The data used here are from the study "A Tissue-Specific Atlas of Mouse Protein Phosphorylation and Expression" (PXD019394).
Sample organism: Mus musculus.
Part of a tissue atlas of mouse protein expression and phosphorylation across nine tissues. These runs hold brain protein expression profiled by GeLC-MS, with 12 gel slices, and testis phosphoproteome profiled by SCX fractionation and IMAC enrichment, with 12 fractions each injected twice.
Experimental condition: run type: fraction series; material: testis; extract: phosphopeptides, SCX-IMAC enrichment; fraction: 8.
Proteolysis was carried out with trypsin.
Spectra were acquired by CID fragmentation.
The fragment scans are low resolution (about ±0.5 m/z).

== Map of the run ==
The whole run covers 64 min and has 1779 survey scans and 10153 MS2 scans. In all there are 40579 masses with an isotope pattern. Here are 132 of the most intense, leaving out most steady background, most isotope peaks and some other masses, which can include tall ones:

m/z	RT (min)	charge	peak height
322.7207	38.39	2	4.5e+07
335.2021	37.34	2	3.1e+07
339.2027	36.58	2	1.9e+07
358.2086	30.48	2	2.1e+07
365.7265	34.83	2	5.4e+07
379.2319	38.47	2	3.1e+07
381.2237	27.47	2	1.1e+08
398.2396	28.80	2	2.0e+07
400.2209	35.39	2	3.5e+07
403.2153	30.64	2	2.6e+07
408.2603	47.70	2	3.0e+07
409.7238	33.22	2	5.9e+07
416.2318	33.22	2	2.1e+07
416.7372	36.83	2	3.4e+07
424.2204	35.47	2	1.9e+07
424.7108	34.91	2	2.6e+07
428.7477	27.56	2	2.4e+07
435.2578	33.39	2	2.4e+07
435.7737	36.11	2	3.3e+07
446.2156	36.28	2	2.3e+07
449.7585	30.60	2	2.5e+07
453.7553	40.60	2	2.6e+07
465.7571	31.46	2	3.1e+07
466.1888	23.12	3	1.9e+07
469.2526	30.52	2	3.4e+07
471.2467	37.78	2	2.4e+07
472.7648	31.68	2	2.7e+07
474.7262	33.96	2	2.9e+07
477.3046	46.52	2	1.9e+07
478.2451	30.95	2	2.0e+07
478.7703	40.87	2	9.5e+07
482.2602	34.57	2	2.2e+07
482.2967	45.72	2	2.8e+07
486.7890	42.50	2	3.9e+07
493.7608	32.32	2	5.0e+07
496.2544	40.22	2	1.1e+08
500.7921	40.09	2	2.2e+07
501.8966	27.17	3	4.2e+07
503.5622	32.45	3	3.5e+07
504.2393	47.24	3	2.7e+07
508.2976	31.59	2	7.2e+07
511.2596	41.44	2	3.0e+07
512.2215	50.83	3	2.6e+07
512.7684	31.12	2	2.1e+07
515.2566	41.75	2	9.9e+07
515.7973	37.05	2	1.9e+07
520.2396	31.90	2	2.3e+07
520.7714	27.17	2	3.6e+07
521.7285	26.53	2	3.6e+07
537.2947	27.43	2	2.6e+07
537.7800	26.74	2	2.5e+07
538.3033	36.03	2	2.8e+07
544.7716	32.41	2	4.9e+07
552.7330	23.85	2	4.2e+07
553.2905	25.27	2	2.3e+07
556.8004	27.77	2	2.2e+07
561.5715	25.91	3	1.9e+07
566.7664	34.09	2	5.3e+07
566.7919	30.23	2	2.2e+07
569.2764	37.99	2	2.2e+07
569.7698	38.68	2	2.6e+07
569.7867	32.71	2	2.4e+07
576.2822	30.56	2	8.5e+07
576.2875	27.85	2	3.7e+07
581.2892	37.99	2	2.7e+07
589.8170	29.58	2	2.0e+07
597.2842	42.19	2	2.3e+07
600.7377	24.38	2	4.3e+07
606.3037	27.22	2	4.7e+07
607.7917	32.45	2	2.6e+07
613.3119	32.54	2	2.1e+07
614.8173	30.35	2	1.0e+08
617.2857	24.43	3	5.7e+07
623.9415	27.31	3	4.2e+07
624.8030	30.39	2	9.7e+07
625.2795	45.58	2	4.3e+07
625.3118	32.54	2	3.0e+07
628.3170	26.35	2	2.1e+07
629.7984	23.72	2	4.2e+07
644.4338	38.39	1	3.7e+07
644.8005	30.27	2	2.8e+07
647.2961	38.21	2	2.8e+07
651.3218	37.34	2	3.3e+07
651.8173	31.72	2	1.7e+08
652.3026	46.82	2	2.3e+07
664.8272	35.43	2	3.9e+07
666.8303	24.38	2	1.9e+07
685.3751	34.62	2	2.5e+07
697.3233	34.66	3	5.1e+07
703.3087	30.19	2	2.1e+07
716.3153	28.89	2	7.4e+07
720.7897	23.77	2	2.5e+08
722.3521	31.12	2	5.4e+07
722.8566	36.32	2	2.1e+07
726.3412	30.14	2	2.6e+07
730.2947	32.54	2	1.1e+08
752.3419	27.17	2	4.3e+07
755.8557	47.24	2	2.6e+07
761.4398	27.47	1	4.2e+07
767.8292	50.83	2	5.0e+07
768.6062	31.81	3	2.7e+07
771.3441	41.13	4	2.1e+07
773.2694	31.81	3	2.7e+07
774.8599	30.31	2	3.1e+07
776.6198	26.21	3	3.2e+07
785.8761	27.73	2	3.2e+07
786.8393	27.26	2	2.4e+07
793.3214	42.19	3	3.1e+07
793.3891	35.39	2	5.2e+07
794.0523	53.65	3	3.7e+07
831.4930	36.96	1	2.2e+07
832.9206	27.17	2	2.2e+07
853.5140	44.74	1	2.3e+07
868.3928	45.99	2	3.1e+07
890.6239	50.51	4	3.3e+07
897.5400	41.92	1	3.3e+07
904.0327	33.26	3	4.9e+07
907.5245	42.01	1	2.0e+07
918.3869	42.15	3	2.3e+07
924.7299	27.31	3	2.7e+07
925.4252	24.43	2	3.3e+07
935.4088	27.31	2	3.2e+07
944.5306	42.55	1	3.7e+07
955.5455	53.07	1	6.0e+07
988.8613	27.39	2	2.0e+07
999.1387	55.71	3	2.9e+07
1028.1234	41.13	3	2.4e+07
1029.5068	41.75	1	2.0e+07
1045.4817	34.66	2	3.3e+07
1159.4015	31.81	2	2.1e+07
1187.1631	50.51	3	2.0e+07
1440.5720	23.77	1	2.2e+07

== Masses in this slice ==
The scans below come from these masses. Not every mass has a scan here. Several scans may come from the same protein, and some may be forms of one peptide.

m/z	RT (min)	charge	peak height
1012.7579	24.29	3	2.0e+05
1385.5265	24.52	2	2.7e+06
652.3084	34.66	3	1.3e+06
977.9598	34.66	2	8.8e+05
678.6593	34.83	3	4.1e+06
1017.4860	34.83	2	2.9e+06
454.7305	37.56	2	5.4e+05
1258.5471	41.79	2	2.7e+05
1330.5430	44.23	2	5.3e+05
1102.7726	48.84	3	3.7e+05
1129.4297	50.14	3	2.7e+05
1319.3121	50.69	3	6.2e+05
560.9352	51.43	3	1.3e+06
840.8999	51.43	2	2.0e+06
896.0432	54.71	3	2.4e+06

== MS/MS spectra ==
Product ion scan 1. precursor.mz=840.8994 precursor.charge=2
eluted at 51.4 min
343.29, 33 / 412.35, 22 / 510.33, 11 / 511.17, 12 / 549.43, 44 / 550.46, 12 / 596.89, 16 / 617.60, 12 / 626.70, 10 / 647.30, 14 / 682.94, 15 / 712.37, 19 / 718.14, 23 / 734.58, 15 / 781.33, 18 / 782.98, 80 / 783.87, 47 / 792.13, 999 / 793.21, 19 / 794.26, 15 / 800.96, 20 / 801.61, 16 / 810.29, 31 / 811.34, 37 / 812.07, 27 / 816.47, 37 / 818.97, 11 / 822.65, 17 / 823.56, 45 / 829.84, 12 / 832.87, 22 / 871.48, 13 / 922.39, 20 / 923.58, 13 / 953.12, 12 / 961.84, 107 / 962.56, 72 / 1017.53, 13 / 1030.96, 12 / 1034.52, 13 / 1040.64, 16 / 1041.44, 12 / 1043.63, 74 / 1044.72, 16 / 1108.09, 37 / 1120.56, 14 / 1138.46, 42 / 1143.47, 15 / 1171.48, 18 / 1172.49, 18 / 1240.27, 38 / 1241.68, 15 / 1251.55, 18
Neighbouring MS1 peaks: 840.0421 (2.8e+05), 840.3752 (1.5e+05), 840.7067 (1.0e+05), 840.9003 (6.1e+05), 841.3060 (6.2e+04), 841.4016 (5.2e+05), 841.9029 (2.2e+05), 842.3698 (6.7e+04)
Top candidate: NMALLSQLYHS[Phospho]PAR
P(correct): 0.99
Not ruled out: n/a
Source protein: ELAV-like protein 1 (Elavl1, P70372)
Peaks accounted for:
343.29, 33 y3 / 412.35, 22 ? / 510.33, 11 ? / 511.17, 12 ? / 549.43, 44 y5-98 / 550.46, 12 y5-98+i / 596.89, 16 ? / 617.60, 12 ? / 626.70, 10 ? / 647.30, 14 ? / 682.94, 15 ? / 712.37, 19 y6-98 / 718.14, 23 ? / 734.58, 15 ? / 781.33, 18 ? / 782.98, 80 ? / 783.87, 47 ? / 792.13, 999 parent-98(2+) / 793.21, 19 ? / 794.26, 15 ? / 800.96, 20 ? / 801.61, 16 ? / 810.29, 31 y6 / 811.34, 37 ? / 812.07, 27 ? / 816.47, 37 ? / 818.97, 11 ? / 822.65, 17 ? / 823.56, 45 ? / 829.84, 12 ? / 832.87, 22 ? / 871.48, 13 ? / 922.39, 20 ? / 923.58, 13 ? / 953.12, 12 ? / 961.84, 107 ? / 962.56, 72 ? / 1017.53, 13 ? / 1030.96, 12 ? / 1034.52, 13 ? / 1040.64, 16 ? / 1041.44, 12 ? / 1043.63, 74 ? / 1044.72, 16 ? / 1108.09, 37 ? / 1120.56, 14 ? / 1138.46, 42 y9 / 1143.47, 15 ? / 1171.48, 18 ? / 1172.49, 18 ? / 1240.27, 38 ? / 1241.68, 15 ? / 1251.55, 18 ?

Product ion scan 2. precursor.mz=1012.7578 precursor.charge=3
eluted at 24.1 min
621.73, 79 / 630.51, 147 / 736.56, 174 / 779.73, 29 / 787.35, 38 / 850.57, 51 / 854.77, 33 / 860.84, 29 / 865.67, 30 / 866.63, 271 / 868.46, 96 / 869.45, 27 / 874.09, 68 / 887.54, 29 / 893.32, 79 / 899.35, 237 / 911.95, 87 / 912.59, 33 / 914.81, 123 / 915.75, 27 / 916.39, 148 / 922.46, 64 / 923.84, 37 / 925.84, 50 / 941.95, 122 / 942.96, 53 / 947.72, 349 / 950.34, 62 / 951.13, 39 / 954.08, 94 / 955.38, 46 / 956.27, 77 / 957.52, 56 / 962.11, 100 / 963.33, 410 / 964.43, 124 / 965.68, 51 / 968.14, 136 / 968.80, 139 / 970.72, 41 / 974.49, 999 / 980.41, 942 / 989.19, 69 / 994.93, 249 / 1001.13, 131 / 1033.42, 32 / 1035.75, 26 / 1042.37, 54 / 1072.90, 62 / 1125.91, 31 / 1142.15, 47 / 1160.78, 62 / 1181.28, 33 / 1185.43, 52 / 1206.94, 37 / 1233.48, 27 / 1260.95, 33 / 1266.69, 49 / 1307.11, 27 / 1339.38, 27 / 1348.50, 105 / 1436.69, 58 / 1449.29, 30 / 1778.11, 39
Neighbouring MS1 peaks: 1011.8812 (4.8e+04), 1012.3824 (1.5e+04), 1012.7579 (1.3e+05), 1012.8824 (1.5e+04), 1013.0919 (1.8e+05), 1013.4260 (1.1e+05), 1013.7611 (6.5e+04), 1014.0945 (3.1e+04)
Top candidate: SSS[Phospho]PSSSSSPSRSPS[Phospho]PDSAASRPQSSPGSK
P(correct): 0.15
Not ruled out: SSS[Phospho]PSSSSSPSRS[Phospho]PSPDSAASRPQSSPGSK (0.10); SSS[Phospho]PSSSSS[Phospho]PSRSPSPDSAASRPQSSPGSK (0.05); S[Phospho]SSPSSSSSPSRSPS[Phospho]PDSAASRPQSSPGSK (0.05)
The doubt is over which residue is modified.
Source protein: MKIAA0670 protein (Acin1, Q80TU6), if the peptide is right
Fragments explained for the leading candidate:
621.73, 79 ? / 630.51, 147 y13(2+) / 736.56, 174 y15(2+) / 779.73, 29 ? / 787.35, 38 ? / 850.57, 51 ? / 854.77, 33 ? / 860.84, 29 ? / 865.67, 30 ? / 866.63, 271 y27-98(3+) or y26(3+) / 868.46, 96 y17(2+) / 869.45, 27 ? / 874.09, 68 b9 / 887.54, 29 ? / 893.32, 79 ? / 899.35, 237 y27(3+) / 911.95, 87 y18(2+) / 912.59, 33 ? / 914.81, 123 ? / 915.75, 27 ? / 916.39, 148 b27(3+) / 922.46, 64 ? / 923.84, 37 ? / 925.84, 50 ? / 941.95, 122 ? / 942.96, 53 ? / 947.72, 349 ? / 950.34, 62 ? / 951.13, 39 ? / 954.08, 94 ? / 955.38, 46 ? / 956.27, 77 ? / 957.52, 56 ? / 962.11, 100 ? / 963.33, 410 ? / 964.43, 124 ? / 965.68, 51 ? / 968.14, 136 ? / 968.80, 139 b19(2+) / 970.72, 41 ? / 974.49, 999 ? / 980.41, 942 parent-98(3+) / 989.19, 69 ? / 994.93, 249 b20-18(2+) / 1001.13, 131 ? / 1033.42, 32 ? / 1035.75, 26 ? / 1042.37, 54 ? / 1072.90, 62 ? / 1125.91, 31 ? / 1142.15, 47 ? / 1160.78, 62 ? / 1181.28, 33 ? / 1185.43, 52 ? / 1206.94, 37 ? / 1233.48, 27 ? / 1260.95, 33 ? / 1266.69, 49 ? / 1307.11, 27 ? / 1339.38, 27 ? / 1348.50, 105 y27(2+) / 1436.69, 58 ? / 1449.29, 30 ? / 1778.11, 39 ?

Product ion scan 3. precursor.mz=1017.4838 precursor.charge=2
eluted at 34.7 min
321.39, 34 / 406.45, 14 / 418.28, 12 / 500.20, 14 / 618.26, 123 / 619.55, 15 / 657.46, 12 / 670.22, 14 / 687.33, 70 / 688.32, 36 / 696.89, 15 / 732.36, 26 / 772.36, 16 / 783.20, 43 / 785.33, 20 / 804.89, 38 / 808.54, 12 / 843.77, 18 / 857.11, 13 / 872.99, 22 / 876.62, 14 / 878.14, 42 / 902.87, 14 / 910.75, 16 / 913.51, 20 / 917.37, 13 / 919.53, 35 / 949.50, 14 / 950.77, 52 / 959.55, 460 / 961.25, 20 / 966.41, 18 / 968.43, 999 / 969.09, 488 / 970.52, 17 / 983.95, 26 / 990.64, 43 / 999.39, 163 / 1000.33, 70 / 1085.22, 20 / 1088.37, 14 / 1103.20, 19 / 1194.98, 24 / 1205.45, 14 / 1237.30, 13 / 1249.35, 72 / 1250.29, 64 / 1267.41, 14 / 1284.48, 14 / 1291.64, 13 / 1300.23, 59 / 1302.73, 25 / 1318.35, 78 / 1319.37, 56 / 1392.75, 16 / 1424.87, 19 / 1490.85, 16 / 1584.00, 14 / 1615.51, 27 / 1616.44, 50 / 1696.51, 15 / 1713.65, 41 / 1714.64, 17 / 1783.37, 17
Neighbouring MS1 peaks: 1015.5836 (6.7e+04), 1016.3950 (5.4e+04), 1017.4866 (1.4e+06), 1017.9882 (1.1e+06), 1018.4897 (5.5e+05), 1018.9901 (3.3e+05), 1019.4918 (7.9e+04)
Top candidate: TLLSETSSQSSKS[Phospho]PSLSSK
P(correct): 0.95
Not ruled out: n/a
Source protein: Ubiquitin carboxyl-terminal hydrolase 24 (Usp24, B1AY13)
Peaks accounted for:
321.39, 34 ? / 406.45, 14 ? / 418.28, 12 ? / 500.20, 14 ? / 618.26, 123 y6 / 619.55, 15 ? / 657.46, 12 ? / 670.22, 14 ? / 687.33, 70 y7-98 / 688.32, 36 y7-98+i / 696.89, 15 ? / 732.36, 26 b7 / 772.36, 16 ? / 783.20, 43 ? / 785.33, 20 y7 / 804.89, 38 y16-98(2+) / 808.54, 12 ? / 843.77, 18 ? / 857.11, 13 ? / 872.99, 22 ? / 876.62, 14 ? / 878.14, 42 ? / 902.87, 14 ? / 910.75, 16 ? / 913.51, 20 y8 / 917.37, 13 ? / 919.53, 35 ? / 949.50, 14 ? / 950.77, 52 ? / 959.55, 460 ? / 961.25, 20 ? / 966.41, 18 ? / 968.43, 999 parent-98(2+) / 969.09, 488 ? / 970.52, 17 ? / 983.95, 26 ? / 990.64, 43 ? / 999.39, 163 ? / 1000.33, 70 ? / 1085.22, 20 ? / 1088.37, 14 ? / 1103.20, 19 ? / 1194.98, 24 ? / 1205.45, 14 ? / 1237.30, 13 ? / 1249.35, 72 b12 / 1250.29, 64 b12+i / 1267.41, 14 ? / 1284.48, 14 ? / 1291.64, 13 y13-98 / 1300.23, 59 ? / 1302.73, 25 y12 / 1318.35, 78 b13-98 / 1319.37, 56 b13-98+i / 1392.75, 16 ? / 1424.87, 19 ? / 1490.85, 16 ? / 1584.00, 14 ? / 1615.51, 27 b16-98 / 1616.44, 50 ? / 1696.51, 15 ? / 1713.65, 41 b16 / 1714.64, 17 b16+i / 1783.37, 17 ?

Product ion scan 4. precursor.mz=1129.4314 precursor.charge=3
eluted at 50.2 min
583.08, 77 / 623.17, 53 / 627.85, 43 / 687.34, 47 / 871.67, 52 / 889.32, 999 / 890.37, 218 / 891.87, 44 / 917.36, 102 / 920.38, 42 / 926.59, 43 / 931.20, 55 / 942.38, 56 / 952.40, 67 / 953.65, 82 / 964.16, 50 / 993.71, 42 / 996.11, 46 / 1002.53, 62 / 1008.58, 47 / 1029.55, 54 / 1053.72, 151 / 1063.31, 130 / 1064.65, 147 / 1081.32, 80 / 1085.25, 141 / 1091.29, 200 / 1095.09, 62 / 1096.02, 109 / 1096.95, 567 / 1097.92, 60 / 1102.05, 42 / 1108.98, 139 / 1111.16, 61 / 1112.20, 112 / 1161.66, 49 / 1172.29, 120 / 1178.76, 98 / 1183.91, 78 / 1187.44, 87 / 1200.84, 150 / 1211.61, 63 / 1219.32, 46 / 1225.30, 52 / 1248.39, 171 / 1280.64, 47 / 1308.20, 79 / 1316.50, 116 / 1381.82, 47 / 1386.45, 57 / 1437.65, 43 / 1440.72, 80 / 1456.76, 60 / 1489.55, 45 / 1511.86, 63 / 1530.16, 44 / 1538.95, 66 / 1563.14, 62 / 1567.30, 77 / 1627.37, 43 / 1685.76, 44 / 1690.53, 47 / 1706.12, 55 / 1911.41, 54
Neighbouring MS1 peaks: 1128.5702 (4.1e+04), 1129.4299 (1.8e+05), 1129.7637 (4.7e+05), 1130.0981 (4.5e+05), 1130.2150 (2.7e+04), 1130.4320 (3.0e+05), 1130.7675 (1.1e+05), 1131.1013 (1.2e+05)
Top candidate: YFDTNS[Phospho]EIEEES[Phospho]EEDEDYIPSEDWKK
P(correct): 0.70
Not ruled out: YFDT[Phospho]NSEIEEES[Phospho]EEDEDYIPSEDWKK (0.25)
The doubt is over which residue is modified.
Source protein: Mesoderm induction early response protein 1 (Mier1, Q5UAK0)
Fragments explained for the leading candidate:
583.08, 77 ? / 623.17, 53 b5-18 / 627.85, 43 ? / 687.34, 47 y5-18 / 871.67, 52 ? / 889.32, 999 y7 / 890.37, 218 y7+i / 891.87, 44 y14(2+) / 917.36, 102 ? / 920.38, 42 ? / 926.59, 43 y15-98(2+) / 931.20, 55 ? / 942.38, 56 ? / 952.40, 67 b8-98 / 953.65, 82 ? / 964.16, 50 ? / 993.71, 42 ? / 996.11, 46 ? / 1002.53, 62 y8 / 1008.58, 47 ? / 1029.55, 54 ? / 1053.72, 151 b16(2+) / 1063.31, 130 ? / 1064.65, 147 ? / 1081.32, 80 b9-98 / 1085.25, 141 ? / 1091.29, 200 ? / 1095.09, 62 ? / 1096.02, 109 ? / 1096.95, 567 parent-98(3+) / 1097.92, 60 ? / 1102.05, 42 ? / 1108.98, 139 ? / 1111.16, 61 ? / 1112.20, 112 ? / 1161.66, 49 ? / 1172.29, 120 ? / 1178.76, 98 ? / 1183.91, 78 b18-18(2+) / 1187.44, 87 ? / 1200.84, 150 b19-98(2+) / 1211.61, 63 ? / 1219.32, 46 ? / 1225.30, 52 ? / 1248.39, 171 ? / 1280.64, 47 y10 / 1308.20, 79 ? / 1316.50, 116 ? / 1381.82, 47 y22-98(2+) / 1386.45, 57 ? / 1437.65, 43 b11 / 1440.72, 80 ? / 1456.76, 60 ? / 1489.55, 45 y24-98(2+) / 1511.86, 63 ? / 1530.16, 44 ? / 1538.95, 66 ? / 1563.14, 62 y25-98(2+) / 1567.30, 77 ? / 1627.37, 43 ? / 1685.76, 44 ? / 1690.53, 47 ? / 1706.12, 55 ? / 1911.41, 54 ?

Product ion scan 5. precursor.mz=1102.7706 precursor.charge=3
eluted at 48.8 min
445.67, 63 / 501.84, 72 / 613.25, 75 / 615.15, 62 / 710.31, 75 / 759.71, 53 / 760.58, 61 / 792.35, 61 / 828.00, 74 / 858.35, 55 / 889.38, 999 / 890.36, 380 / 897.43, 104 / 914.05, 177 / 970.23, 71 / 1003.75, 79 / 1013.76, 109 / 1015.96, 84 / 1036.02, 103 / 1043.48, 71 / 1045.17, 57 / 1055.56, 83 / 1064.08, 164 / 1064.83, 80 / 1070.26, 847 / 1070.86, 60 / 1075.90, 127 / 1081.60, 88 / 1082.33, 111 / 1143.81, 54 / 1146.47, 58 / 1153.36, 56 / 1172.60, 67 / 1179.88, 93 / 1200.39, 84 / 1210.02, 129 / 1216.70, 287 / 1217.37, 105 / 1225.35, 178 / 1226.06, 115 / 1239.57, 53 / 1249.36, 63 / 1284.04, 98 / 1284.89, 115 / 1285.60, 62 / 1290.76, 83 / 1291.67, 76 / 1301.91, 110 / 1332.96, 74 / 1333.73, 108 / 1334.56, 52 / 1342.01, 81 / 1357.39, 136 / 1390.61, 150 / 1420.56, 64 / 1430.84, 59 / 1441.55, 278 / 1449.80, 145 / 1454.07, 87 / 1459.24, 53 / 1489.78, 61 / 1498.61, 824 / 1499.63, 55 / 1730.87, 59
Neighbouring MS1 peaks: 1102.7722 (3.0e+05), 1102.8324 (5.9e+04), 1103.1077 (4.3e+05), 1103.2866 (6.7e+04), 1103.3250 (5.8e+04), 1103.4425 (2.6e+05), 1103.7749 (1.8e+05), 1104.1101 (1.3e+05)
Top candidate: YFDTNSEIEEES[Phospho]EEDEDYIPSEDWKK
P(correct): 0.85
Not ruled out: n/a
Source protein: Mesoderm induction early response protein 1 (Mier1, Q5UAK0)
Peaks accounted for:
445.67, 63 ? / 501.84, 72 y8(2+) / 613.25, 75 a5 / 615.15, 62 ? / 710.31, 75 b6-18 / 759.71, 53 ? / 760.58, 61 ? / 792.35, 61 y6 / 828.00, 74 ? / 858.35, 55 ? / 889.38, 999 y7 / 890.36, 380 y7+i / 897.43, 104 ? / 914.05, 177 ? / 970.23, 71 b8 / 1003.75, 79 ? / 1013.76, 109 b16(2+) / 1015.96, 84 ? / 1036.02, 103 ? / 1043.48, 71 ? / 1045.17, 57 ? / 1055.56, 83 y17-98(2+) / 1064.08, 164 ? / 1064.83, 80 ? / 1070.26, 847 parent-98(3+) / 1070.86, 60 ? / 1075.90, 127 ? / 1081.60, 88 ? / 1082.33, 111 b9-17 / 1143.81, 54 b18-18(2+) / 1146.47, 58 ? / 1153.36, 56 ? / 1172.60, 67 ? / 1179.88, 93 ? / 1200.39, 84 b19-18(2+) or a10 / 1210.02, 129 ? / 1216.70, 287 y19-18(2+) / 1217.37, 105 ? / 1225.35, 178 y19(2+) / 1226.06, 115 ? / 1239.57, 53 ? / 1249.36, 63 ? / 1284.04, 98 ? / 1284.89, 115 y21-98(2+) / 1285.60, 62 ? / 1290.76, 83 ? / 1291.67, 76 ? / 1301.91, 110 b21(2+) / 1332.96, 74 ? / 1333.73, 108 y21(2+) / 1334.56, 52 ? / 1342.01, 81 ? / 1357.39, 136 b11 or b22-18(2+) / 1390.61, 150 y22(2+) / 1420.56, 64 ? / 1430.84, 59 ? / 1441.55, 278 y23(2+) / 1449.80, 145 y24-98(2+) / 1454.07, 87 ? / 1459.24, 53 ? / 1489.78, 61 y24-18(2+) / 1498.61, 824 y24(2+) / 1499.63, 55 ? / 1730.87, 59 ?

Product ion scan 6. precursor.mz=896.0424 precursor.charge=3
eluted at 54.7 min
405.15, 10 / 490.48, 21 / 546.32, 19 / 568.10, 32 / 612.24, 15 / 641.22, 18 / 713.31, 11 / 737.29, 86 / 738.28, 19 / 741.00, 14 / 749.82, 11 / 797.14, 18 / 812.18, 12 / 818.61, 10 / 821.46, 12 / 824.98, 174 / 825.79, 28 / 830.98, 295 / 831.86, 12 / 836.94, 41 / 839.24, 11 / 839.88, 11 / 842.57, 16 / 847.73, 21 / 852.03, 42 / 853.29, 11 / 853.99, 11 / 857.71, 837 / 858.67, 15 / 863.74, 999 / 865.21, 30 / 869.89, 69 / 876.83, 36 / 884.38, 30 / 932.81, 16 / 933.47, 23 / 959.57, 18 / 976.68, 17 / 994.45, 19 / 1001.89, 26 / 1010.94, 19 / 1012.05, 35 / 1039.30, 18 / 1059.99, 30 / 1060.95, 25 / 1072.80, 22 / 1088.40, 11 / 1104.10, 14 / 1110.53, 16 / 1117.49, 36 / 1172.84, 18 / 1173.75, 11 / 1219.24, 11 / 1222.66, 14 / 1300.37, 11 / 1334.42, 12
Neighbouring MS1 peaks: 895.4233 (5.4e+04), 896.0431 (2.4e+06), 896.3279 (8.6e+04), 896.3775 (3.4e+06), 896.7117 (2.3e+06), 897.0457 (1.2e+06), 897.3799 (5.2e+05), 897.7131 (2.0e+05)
Top candidate: RES[Phospho]DS[Phospho]SLGTLEEDELKPC[Carbamidomethyl]FWK
P(correct): 0.60
Not ruled out: RES[Phospho]DSS[Phospho]LGTLEEDELKPC[Carbamidomethyl]FWK (0.35)
The doubt is over which residue is modified.
Source protein: Inactive serine/threonine-protein kinase TEX14 (Tex14, Q7M6U3)
Fragments explained for the leading candidate:
405.15, 10 ? / 490.48, 21 ? / 546.32, 19 ? / 568.10, 32 b4 / 612.24, 15 ? / 641.22, 18 ? / 713.31, 11 ? / 737.29, 86 y5 / 738.28, 19 y5+i / 741.00, 14 ? / 749.82, 11 ? / 797.14, 18 ? / 812.18, 12 ? / 818.61, 10 ? / 821.46, 12 ? / 824.98, 174 ? / 825.79, 28 ? / 830.98, 295 ? / 831.86, 12 ? / 836.94, 41 ? / 839.24, 11 ? / 839.88, 11 ? / 842.57, 16 ? / 847.73, 21 ? / 852.03, 42 ? / 853.29, 11 ? / 853.99, 11 ? / 857.71, 837 ? / 858.67, 15 ? / 863.74, 999 parent-98(3+) / 865.21, 30 y6 / 869.89, 69 ? / 876.83, 36 y14(2+) / 884.38, 30 ? / 932.81, 16 ? / 933.47, 23 ? / 959.57, 18 ? / 976.68, 17 ? / 994.45, 19 ? / 1001.89, 26 ? / 1010.94, 19 ? / 1012.05, 35 ? / 1039.30, 18 ? / 1059.99, 30 y17(2+) / 1060.95, 25 ? / 1072.80, 22 ? / 1088.40, 11 ? / 1104.10, 14 ? / 1110.53, 16 ? / 1117.49, 36 y18(2+) / 1172.84, 18 ? / 1173.75, 11 ? / 1219.24, 11 ? / 1222.66, 14 ? / 1300.37, 11 ? / 1334.42, 12 ?

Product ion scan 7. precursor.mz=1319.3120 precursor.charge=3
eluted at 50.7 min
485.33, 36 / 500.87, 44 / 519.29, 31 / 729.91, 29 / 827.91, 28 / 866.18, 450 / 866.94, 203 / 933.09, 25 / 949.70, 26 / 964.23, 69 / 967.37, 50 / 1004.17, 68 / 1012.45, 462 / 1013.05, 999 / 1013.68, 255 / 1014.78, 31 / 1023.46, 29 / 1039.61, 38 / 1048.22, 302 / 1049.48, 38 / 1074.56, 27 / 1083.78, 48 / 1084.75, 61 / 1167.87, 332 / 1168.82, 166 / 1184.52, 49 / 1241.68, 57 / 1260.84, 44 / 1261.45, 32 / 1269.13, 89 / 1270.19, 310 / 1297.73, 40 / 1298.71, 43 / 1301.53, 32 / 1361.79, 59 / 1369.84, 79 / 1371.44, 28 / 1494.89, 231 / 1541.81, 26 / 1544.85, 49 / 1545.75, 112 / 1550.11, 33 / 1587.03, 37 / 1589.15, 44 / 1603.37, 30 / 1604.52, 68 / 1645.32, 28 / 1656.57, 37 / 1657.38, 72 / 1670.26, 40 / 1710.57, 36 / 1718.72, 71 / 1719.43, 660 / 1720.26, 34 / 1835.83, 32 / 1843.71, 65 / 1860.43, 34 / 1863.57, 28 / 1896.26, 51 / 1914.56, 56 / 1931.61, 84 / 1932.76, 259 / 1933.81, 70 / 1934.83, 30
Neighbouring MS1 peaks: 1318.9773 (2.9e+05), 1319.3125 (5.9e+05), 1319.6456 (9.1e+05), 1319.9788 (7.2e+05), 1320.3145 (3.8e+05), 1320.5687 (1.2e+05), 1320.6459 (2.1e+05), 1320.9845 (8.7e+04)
Top candidate: no reliable match

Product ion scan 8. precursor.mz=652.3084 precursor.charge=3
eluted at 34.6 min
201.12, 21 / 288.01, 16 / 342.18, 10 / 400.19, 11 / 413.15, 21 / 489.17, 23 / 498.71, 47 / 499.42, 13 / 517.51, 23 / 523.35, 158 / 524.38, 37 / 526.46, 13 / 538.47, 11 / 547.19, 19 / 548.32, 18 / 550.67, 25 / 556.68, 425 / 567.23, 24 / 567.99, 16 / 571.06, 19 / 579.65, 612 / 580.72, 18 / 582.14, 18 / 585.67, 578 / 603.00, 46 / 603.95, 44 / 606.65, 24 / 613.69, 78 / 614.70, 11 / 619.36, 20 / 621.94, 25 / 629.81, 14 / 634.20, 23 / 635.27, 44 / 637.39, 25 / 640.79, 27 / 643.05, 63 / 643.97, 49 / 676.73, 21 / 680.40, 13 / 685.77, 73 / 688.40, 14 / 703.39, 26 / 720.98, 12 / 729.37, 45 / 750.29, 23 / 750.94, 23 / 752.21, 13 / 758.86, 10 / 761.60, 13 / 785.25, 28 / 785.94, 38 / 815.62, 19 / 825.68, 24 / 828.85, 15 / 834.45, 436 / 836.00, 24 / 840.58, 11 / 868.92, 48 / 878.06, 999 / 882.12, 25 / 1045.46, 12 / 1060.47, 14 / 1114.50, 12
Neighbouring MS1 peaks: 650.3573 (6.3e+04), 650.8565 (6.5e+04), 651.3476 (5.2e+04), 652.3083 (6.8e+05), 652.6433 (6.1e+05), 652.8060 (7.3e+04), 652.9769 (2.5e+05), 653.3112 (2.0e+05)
Top candidate: SLSPLSGTTDTKAES[Phospho]PAGR
P(correct): 0.98
Not ruled out: n/a
Source protein: MKIAA0670 protein (Acin1, Q80TU6)
Peaks accounted for:
201.12, 21 b2 / 288.01, 16 ? / 342.18, 10 ? / 400.19, 11 ? / 413.15, 21 ? / 489.17, 23 ? / 498.71, 47 y9(2+) / 499.42, 13 ? / 517.51, 23 ? / 523.35, 158 ? / 524.38, 37 ? / 526.46, 13 ? / 538.47, 11 ? / 547.19, 19 ? / 548.32, 18 ? / 550.67, 25 ? / 556.68, 425 y10(2+) or y16(3+) / 567.23, 24 ? / 567.99, 16 ? / 571.06, 19 ? / 579.65, 612 ? / 580.72, 18 ? / 582.14, 18 ? / 585.67, 578 y17(3+) or b12-18(2+) / 603.00, 46 ? / 603.95, 44 ? / 606.65, 24 ? / 613.69, 78 ? / 614.70, 11 ? / 619.36, 20 ? / 621.94, 25 ? / 629.81, 14 ? / 634.20, 23 ? / 635.27, 44 ? / 637.39, 25 ? / 640.79, 27 ? / 643.05, 63 ? / 643.97, 49 ? / 676.73, 21 ? / 680.40, 13 ? / 685.77, 73 ? / 688.40, 14 ? / 703.39, 26 ? / 720.98, 12 ? / 729.37, 45 ? / 750.29, 23 y7-17 / 750.94, 23 ? / 752.21, 13 ? / 758.86, 10 ? / 761.60, 13 ? / 785.25, 28 ? / 785.94, 38 ? / 815.62, 19 ? / 825.68, 24 ? / 828.85, 15 ? / 834.45, 436 y16(2+) / 836.00, 24 ? / 840.58, 11 ? / 868.92, 48 ? / 878.06, 999 y17(2+) / 882.12, 25 ? / 1045.46, 12 ? / 1060.47, 14 ? / 1114.50, 12 ?

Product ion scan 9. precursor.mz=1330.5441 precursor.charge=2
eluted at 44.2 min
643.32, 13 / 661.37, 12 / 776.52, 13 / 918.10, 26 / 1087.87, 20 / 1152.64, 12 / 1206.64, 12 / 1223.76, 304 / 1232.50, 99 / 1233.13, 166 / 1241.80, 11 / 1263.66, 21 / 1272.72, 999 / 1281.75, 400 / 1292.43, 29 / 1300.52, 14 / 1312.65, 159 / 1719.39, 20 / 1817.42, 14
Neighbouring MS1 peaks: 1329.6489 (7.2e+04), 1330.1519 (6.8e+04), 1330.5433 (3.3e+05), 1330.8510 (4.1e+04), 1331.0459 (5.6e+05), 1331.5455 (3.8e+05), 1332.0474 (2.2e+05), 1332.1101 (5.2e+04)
Top candidate: EIQDLEDTERAHS[Phospho]S[Phospho]LDEDLER
P(correct): 0.70
Not ruled out: EIQDLEDT[Phospho]ERAHS[Phospho]SLDEDLER (0.10); EIQDLEDT[Phospho]ERAHSS[Phospho]LDEDLER (0.05)
The doubt is over which residue is modified.
Source protein: Inactive serine/threonine-protein kinase TEX14 (Tex14, Q7M6U3)
Fragments explained for the leading candidate:
643.32, 13 y5-18 / 661.37, 12 y5 / 776.52, 13 y6 / 918.10, 26 y15-98(2+) / 1087.87, 20 ? / 1152.64, 12 ? / 1206.64, 12 ? / 1223.76, 304 y9 / 1232.50, 99 ? / 1233.13, 166 ? / 1241.80, 11 ? / 1263.66, 21 ? / 1272.72, 999 a11 / 1281.75, 400 parent-98(2+) / 1292.43, 29 ? / 1300.52, 14 ? / 1312.65, 159 ? / 1719.39, 20 ? / 1817.42, 14 ?

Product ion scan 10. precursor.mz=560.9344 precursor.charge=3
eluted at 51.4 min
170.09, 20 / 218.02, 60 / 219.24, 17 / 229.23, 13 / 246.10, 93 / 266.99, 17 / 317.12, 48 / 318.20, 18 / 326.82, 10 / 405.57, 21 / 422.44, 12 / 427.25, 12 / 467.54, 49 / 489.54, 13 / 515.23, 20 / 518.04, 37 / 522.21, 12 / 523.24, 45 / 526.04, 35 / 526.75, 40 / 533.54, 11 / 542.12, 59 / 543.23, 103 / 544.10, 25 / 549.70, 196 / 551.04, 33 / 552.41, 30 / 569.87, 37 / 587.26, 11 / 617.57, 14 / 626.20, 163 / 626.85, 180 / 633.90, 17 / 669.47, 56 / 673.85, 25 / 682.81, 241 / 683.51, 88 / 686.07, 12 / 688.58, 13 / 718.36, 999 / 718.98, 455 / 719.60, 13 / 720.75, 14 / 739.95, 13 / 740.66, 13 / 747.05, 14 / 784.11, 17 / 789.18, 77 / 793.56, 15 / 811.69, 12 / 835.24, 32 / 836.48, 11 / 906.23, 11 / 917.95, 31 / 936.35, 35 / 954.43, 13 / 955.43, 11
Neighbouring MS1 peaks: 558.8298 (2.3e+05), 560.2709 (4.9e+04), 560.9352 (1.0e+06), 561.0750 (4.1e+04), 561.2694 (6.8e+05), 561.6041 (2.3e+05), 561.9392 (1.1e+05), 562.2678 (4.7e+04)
Top candidate: NMALLSQLYHS[Phospho]PAR
P(correct): 0.65
Not ruled out: NMALLS[Phospho]QLYHSPAR (0.15); NMALLSQLY[Phospho]HSPAR (0.15)
The doubt is over which residue is modified.
Source protein: ELAV-like protein 1 (Elavl1, P70372)
Fragments explained for the leading candidate:
170.09, 20 ? / 218.02, 60 a2 / 219.24, 17 ? / 229.23, 13 ? / 246.10, 93 y2 or b2 / 266.99, 17 ? / 317.12, 48 b3 / 318.20, 18 ? / 326.82, 10 ? / 405.57, 21 y6(2+) / 422.44, 12 ? / 427.25, 12 ? / 467.54, 49 ? / 489.54, 13 ? / 515.23, 20 ? / 518.04, 37 ? / 522.21, 12 ? / 523.24, 45 y13(3+) / 526.04, 35 ? / 526.75, 40 ? / 533.54, 11 ? / 542.12, 59 ? / 543.23, 103 b5 / 544.10, 25 b5+i / 549.70, 196 ? / 551.04, 33 ? / 552.41, 30 ? / 569.87, 37 y9(2+) / 587.26, 11 ? / 617.57, 14 ? / 626.20, 163 y10(2+) / 626.85, 180 ? / 633.90, 17 ? / 669.47, 56 ? / 673.85, 25 y11-18(2+) / 682.81, 241 y11(2+) / 683.51, 88 ? / 686.07, 12 ? / 688.58, 13 ? / 718.36, 999 y12(2+) or b12(2+) / 718.98, 455 ? / 719.60, 13 ? / 720.75, 14 ? / 739.95, 13 ? / 740.66, 13 ? / 747.05, 14 ? / 784.11, 17 ? / 789.18, 77 ? / 793.56, 15 ? / 811.69, 12 ? / 835.24, 32 ? / 836.48, 11 ? / 906.23, 11 ? / 917.95, 31 ? / 936.35, 35 ? / 954.43, 13 ? / 955.43, 11 ?

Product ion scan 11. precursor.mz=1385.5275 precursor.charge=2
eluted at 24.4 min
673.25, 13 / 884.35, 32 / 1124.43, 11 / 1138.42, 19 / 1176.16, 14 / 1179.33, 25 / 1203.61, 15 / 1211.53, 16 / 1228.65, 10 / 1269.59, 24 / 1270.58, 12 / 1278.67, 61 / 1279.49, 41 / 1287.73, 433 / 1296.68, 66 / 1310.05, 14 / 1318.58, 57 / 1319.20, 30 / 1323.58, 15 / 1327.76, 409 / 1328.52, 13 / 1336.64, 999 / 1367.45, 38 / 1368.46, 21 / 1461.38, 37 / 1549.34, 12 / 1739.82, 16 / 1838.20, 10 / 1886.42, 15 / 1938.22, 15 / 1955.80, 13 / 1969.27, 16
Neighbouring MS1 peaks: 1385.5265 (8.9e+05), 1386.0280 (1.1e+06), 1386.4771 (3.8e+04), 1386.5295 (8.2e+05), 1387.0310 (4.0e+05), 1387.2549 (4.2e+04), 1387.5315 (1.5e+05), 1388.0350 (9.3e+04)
Top candidate: AKVEGSTGANC[Carbamidomethyl]QEES[Phospho]EESGEES[Phospho]PAK
P(correct): 0.55
Not ruled out: AKVEGSTGANC[Carbamidomethyl]QEES[Phospho]EES[Phospho]GEESPAK (0.20); AKVEGSTGANC[Carbamidomethyl]QEESEES[Phospho]GEES[Phospho]PAK (0.15)
The doubt is over which residue is modified.
Source protein: HIRA-interacting protein 3 (Hirip3, Q8BLH7)
Fragments explained for the leading candidate:
673.25, 13 ? / 884.35, 32 y8 / 1124.43, 11 ? / 1138.42, 19 ? / 1176.16, 14 ? / 1179.33, 25 b22-98(2+) / 1203.61, 15 ? / 1211.53, 16 ? / 1228.65, 10 ? / 1269.59, 24 ? / 1270.58, 12 ? / 1278.67, 61 ? / 1279.49, 41 ? / 1287.73, 433 ? / 1296.68, 66 ? / 1310.05, 14 ? / 1318.58, 57 ? / 1319.20, 30 ? / 1323.58, 15 ? / 1327.76, 409 ? / 1328.52, 13 ? / 1336.64, 999 parent-98(2+) / 1367.45, 38 ? / 1368.46, 21 ? / 1461.38, 37 b14 / 1549.34, 12 ? / 1739.82, 16 ? / 1838.20, 10 ? / 1886.42, 15 b17 / 1938.22, 15 ? / 1955.80, 13 ? / 1969.27, 16 ?

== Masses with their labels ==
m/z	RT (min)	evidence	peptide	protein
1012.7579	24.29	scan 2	SSS[Phospho]PSSSSSPSRSPS[Phospho]PDSAASRPQSSPGSK (only a guess)	Acin1, if the peptide is right
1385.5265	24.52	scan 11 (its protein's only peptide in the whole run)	AKVEGSTGANC[Carbamidomethyl]QEES[Phospho]EESGEES[Phospho]PAK (site uncertain)	Hirip3 (rests on one peptide)
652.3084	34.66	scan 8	SLSPLSGTTDTKAES[Phospho]PAGR	Acin1
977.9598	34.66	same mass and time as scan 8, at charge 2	SLSPLSGTTDTKAES[Phospho]PAGR	Acin1
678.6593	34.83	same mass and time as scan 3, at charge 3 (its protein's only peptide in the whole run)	TLLSETSSQSSKS[Phospho]PSLSSK	Usp24 (rests on one peptide)
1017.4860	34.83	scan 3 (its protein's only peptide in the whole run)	TLLSETSSQSSKS[Phospho]PSLSSK	Usp24 (rests on one peptide)
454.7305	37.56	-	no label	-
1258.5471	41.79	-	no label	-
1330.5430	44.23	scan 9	EIQDLEDTERAHS[Phospho]S[Phospho]LDEDLER (site uncertain)	Tex14
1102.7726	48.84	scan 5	YFDTNSEIEEES[Phospho]EEDEDYIPSEDWKK	Mier1
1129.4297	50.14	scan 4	YFDTNS[Phospho]EIEEES[Phospho]EEDEDYIPSEDWKK (site uncertain)	Mier1
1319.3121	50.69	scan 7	no label	-
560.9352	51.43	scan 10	NMALLSQLYHS[Phospho]PAR (site uncertain)	Elavl1
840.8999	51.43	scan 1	NMALLSQLYHS[Phospho]PAR	Elavl1
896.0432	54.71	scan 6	RES[Phospho]DS[Phospho]SLGTLEEDELKPC[Carbamidomethyl]FWK (site uncertain)	Tex14

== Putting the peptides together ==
- Scans 6 and 9: 2 peptides of Inactive serine/threonine-protein kinase TEX14 (Tex14, Q7M6U3). These scans cover residues 1345-1365 and 1410-1430 of its 1450 residues.